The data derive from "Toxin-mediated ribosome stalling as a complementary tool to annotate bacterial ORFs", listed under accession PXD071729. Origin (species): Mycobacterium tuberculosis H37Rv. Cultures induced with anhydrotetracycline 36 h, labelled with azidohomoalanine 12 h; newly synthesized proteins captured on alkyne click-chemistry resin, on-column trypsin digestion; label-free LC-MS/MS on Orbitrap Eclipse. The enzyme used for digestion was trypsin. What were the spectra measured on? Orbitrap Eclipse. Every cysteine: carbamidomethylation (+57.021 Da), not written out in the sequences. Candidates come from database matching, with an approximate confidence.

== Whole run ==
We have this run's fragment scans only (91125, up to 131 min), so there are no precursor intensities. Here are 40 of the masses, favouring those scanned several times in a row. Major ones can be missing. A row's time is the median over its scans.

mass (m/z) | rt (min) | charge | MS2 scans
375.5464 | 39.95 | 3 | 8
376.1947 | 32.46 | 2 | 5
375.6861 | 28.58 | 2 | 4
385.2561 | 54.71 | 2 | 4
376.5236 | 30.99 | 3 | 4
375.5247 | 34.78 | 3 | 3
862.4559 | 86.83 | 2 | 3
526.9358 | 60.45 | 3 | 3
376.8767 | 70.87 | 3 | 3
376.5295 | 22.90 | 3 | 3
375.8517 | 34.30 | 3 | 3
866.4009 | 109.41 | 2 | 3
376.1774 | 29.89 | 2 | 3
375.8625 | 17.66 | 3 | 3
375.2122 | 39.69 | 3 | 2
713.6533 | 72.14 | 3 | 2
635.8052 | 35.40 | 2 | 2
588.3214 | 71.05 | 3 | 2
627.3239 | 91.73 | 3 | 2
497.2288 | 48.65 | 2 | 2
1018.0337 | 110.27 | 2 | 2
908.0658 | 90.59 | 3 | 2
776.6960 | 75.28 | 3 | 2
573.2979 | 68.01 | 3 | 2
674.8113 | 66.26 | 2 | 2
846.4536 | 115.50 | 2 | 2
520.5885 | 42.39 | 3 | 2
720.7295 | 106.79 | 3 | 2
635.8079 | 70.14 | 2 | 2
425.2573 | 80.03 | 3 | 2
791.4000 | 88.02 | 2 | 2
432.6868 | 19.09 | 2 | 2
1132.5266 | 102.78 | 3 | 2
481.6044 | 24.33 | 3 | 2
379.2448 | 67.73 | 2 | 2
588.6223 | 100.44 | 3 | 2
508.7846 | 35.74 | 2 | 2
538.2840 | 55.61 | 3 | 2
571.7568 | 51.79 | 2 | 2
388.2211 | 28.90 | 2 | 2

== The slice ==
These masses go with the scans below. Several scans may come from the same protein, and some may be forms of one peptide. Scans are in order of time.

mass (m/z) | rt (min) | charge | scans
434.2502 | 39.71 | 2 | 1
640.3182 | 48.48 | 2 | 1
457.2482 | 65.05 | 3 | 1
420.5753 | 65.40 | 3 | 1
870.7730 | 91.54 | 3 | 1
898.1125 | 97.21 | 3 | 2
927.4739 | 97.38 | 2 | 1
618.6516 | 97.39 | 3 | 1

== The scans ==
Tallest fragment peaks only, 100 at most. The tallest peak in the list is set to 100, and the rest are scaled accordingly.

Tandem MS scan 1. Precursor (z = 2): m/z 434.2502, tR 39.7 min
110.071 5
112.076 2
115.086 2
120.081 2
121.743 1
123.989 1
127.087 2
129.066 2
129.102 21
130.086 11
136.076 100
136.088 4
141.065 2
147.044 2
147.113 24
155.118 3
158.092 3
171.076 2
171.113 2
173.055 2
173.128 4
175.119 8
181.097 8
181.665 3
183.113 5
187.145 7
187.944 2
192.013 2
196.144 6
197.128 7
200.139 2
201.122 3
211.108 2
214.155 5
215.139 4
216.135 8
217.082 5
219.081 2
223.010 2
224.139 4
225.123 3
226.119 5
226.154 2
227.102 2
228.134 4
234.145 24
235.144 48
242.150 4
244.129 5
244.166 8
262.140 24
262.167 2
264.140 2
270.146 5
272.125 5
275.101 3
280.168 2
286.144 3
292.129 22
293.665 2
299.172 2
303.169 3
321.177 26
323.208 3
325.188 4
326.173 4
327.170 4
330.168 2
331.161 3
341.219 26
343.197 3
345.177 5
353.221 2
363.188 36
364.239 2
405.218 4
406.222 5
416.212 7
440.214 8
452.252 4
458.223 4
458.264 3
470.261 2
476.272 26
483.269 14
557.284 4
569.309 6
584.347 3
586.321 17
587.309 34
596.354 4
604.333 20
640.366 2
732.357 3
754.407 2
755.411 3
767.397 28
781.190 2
Ions assigned:
y3+	341.219
y1+	147.113
y1-H2O+	129.102
y1-NH3+	130.086
y2+	244.166
y4-H2O+	452.252
b2+	228.134
y3-H2O+	323.208
y6+	640.366
b2-NH3+	211.108
b3+	299.172
y7+	754.407
y4+	470.261
a2+	200.139
y2-H2O+	226.154
Best hit: LNAVEPPK (0.90)
Another precursor seems to contribute: VYQLTDK [z=2] - y2+ 262.140, y3+ 363.188, y4+ 476.272, y5+ 604.333, y6+ 767.397

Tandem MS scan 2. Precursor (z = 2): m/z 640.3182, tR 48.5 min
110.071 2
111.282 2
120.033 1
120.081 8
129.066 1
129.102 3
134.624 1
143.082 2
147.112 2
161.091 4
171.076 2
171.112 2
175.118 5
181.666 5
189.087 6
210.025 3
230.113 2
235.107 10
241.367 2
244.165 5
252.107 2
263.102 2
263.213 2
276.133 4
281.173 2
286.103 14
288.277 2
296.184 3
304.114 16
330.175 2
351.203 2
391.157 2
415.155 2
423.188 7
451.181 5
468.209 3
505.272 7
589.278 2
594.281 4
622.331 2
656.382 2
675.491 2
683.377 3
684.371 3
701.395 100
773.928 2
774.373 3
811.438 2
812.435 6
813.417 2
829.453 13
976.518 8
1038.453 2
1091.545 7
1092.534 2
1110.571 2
Ions assigned:
y7+	701.395
b3+	304.114
b3-H2O+	286.103
y8+	829.453
int DF-CO	235.107
y9+	976.518
immonium F	120.081
y5+	505.272
a4+	423.188
y10+	1091.545
y8-NH3+	812.435
b2+	189.087
y1+	175.118
b4+	451.181
a2+	161.091
int FQ	276.133
y7-NH3+	684.371
y7-H2O+	683.377
y7++	351.203
y8-H2O+	811.438
b2-H2O+	171.076
y3-NH3+	330.175
int DF	263.102
Best hit: TSDFQPVSATAR (0.99)

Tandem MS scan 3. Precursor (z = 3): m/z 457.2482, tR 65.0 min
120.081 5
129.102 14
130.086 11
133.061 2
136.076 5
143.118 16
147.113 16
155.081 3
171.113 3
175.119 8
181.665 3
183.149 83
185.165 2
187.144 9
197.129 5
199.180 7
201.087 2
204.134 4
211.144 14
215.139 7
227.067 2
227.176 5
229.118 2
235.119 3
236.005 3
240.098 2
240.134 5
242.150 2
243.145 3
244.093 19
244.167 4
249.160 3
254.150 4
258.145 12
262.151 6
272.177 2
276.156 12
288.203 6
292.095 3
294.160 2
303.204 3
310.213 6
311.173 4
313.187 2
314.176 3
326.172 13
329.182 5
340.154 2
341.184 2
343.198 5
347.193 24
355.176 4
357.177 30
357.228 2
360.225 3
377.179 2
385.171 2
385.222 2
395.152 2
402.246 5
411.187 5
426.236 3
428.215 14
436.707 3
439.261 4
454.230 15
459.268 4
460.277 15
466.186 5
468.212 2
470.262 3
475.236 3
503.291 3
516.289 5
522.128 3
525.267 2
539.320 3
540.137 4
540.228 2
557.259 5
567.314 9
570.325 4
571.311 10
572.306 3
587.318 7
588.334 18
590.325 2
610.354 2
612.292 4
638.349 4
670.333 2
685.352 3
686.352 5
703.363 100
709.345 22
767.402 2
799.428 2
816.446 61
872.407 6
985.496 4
Ions assigned:
y6+	709.345
y1+	147.113
a2+	143.118
y1-H2O+	129.102
y1-NH3+	130.086
y7+	872.407
immonium Y	136.076
y6++	355.176
y5+	612.292
y2+	244.167
y8+	985.496
b2+	171.113
y4+	475.236
y7++	436.707
Best hit: AVLTLYPHCAPK (0.90)

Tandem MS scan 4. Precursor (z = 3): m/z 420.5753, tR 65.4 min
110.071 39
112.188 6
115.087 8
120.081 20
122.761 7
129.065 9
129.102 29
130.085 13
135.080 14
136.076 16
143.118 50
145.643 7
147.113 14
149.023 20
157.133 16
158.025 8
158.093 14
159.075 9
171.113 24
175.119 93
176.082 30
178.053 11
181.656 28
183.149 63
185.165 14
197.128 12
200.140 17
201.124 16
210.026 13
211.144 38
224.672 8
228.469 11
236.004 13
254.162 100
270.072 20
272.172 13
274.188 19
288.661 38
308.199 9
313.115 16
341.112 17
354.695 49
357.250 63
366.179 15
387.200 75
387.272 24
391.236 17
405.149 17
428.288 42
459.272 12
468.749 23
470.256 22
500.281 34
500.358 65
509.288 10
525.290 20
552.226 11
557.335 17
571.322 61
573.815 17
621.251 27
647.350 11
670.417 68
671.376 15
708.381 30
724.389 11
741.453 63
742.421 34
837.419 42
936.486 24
Ions assigned:
y1+	175.119
y3+	387.200
a2+	183.149
y5+	571.322
y6++	354.695
y7+	837.419
immonium H	110.071
b2+	211.144
b7-H2O+	742.421
y4+	500.281
y6+	708.381
y8+	936.486
y8++	468.749
y9++	525.290
y10++	573.815
int VEH	366.179
b6-H2O+	671.376
y1-NH3+	158.093
int PIVEHA	647.350
Best hit: LPIVEHALPDR (0.99)
Another precursor seems to contribute: VALEAPLK [z=2] - y1+ 147.113, b2+ 171.113, y3+ 357.250, y4+ 428.288, y6+ 670.417, y7+ 741.453

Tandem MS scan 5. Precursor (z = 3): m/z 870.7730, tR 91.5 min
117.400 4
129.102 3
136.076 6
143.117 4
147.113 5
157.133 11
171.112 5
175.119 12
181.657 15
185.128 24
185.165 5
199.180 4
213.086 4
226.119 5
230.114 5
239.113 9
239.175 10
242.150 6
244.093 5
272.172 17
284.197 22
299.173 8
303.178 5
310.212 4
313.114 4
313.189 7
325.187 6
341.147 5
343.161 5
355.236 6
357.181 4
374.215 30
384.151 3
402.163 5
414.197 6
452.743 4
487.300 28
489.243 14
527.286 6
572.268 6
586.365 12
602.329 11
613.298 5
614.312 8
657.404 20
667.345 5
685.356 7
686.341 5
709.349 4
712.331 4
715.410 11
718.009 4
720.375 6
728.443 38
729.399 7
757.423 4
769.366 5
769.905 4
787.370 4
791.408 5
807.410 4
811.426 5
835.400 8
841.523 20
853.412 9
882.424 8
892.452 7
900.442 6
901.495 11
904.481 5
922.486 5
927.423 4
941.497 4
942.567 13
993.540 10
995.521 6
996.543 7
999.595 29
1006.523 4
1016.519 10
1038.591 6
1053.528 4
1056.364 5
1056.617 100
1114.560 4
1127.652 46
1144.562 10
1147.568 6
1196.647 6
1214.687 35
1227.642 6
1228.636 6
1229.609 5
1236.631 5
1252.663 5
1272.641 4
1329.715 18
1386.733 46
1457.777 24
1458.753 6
Ions assigned:
y3+	374.215
y4+	489.243
y1+	175.119
y6+	715.410
y7+	901.495
y5+	602.329
y9+	1144.562
y8+	1016.519
b10+	993.540
b2+	239.113
y15-H2O++	835.400
b13+	1236.631
b8-H2O+	791.408
b9-H2O+	904.481
b9+	922.486
y10+	1272.641
b9-H2O++	452.743
Best hit: THPGTTLTIAGEGTQQDWLIDQAR with an M+1 precursor (0.99)

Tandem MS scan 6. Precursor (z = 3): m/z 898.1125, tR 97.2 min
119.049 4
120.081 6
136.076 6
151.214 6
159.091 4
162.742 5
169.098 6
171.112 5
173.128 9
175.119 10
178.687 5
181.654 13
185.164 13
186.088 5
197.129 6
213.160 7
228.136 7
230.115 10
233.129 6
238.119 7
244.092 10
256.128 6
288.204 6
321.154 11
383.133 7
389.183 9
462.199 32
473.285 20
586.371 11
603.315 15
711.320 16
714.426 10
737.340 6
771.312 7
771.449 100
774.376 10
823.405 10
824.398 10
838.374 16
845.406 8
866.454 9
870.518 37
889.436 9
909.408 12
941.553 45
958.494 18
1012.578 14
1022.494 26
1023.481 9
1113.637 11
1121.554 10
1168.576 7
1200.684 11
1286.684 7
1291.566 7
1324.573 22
Ions assigned:
y7+	771.449
y9+	941.553
y8+	870.518
b12+	1324.573
y4+	473.285
b5+	603.315
a2+	185.164
y5+	586.371
y12+	1200.684
y11+	1113.637
y1+	175.119
int DQ	244.092
y6+	714.426
b7+	823.405
b2+	213.160
int PAS-H2O	238.119
int AVG	228.136
immonium Y	136.076
y2+	288.204
int PA	169.098
immonium F	120.081
int PAS	256.128
int GQ	186.088
int AV	171.112
Best hit: VIDQFGYGDDVDPASTAAVGQLGQLR (0.99)

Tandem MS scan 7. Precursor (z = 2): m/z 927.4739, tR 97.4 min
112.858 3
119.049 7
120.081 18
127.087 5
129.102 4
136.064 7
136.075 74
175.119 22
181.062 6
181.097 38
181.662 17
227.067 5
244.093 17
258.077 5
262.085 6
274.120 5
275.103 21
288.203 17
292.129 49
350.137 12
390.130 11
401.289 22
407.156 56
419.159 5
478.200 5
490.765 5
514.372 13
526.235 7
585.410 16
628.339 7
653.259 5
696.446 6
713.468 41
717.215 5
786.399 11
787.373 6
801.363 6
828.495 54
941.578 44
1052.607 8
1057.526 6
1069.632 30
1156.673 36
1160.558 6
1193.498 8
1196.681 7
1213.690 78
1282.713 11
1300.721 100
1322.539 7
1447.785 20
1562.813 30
Ions assigned:
y12+	1300.721
y11+	1213.690
immonium Y	136.075
b3+	407.156
y7+	828.495
b2+	292.129
y8+	941.578
y6+	713.468
y10+	1156.673
y9+	1069.632
y14+	1562.813
y1+	175.119
y3+	401.289
b2-NH3+	275.103
y13+	1447.785
immonium F	120.081
int QD	244.093
y2+	288.203
y5+	585.410
y4+	514.372
int DFS	350.137
y12-H2O+	1282.713
b3-NH3+	390.130
y9-NH3+	1052.607
y6-NH3+	696.446
b2-H2O+	274.120
Best hit: YQDFSGSQIDQALLLR (0.99)

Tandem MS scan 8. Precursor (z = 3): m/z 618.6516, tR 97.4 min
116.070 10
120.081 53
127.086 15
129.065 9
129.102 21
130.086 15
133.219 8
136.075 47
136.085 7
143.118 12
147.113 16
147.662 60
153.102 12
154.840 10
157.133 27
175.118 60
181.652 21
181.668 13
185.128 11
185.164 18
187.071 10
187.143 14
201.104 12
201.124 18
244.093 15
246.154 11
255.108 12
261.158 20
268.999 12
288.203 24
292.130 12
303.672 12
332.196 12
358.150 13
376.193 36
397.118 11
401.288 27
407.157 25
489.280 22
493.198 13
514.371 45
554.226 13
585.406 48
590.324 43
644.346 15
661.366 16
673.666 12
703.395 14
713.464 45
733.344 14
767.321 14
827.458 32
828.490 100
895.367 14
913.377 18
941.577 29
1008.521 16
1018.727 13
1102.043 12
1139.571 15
The same neutral mass as scan 7, in a different charge state and at about the same time. Recurring here: scan 7's y1+, y2+, y3+, y4+, y5+, y6+, y7+ and y8+.
Ions assigned:
y7+	828.490
y1+	175.118
immonium F	120.081
y5+	585.406
immonium Y	136.075
y4+	514.371
y6+	713.464
y8+	941.577
y3+	401.288
int AL-CO	157.133
b3+	407.157
y2+	288.203
b8+	913.377
int QD	244.093
b8-H2O+	895.367
b4+	554.226
b2+	292.130
int AL	185.128
Best hit: YQDFSGSQIDQALLLR (0.99)

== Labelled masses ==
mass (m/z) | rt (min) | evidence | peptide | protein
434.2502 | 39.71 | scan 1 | LNAVEPPK | Conserved hypothetical proline and threonine rich protein (O07239)
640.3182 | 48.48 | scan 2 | TSDFQPVSATAR | Conserved hypothetical proline and threonine rich protein (O07239)
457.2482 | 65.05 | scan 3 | AVLTLYPHCAPK | Conserved hypothetical proline and threonine rich protein (O07239)
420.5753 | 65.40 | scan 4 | LPIVEHALPDR | Rv3032
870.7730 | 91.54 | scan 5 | THPGTTLTIAGEGTQQDWLIDQAR with an M+1 precursor | Rv3032
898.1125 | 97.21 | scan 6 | VIDQFGYGDDVDPASTAAVGQLGQLR | Conserved hypothetical proline and threonine rich protein (O07239)
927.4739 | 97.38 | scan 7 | YQDFSGSQIDQALLLR | Conserved hypothetical proline and threonine rich protein (O07239)
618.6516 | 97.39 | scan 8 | YQDFSGSQIDQALLLR | Conserved hypothetical proline and threonine rich protein (O07239)

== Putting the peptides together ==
- Scans 1, 2, 3, 6, 7 and 8: 5 peptides of Conserved hypothetical proline and threonine rich protein (Rv0312, O07239). These scans cover residues 28-39, 184-237 and 425-432 of its 620 residues.
- Scans 4 and 5: 2 peptides of Glycogen synthase (Rv3032, P9WMY9). These scans cover residues 244-267 and 404-414 of its 414 residues.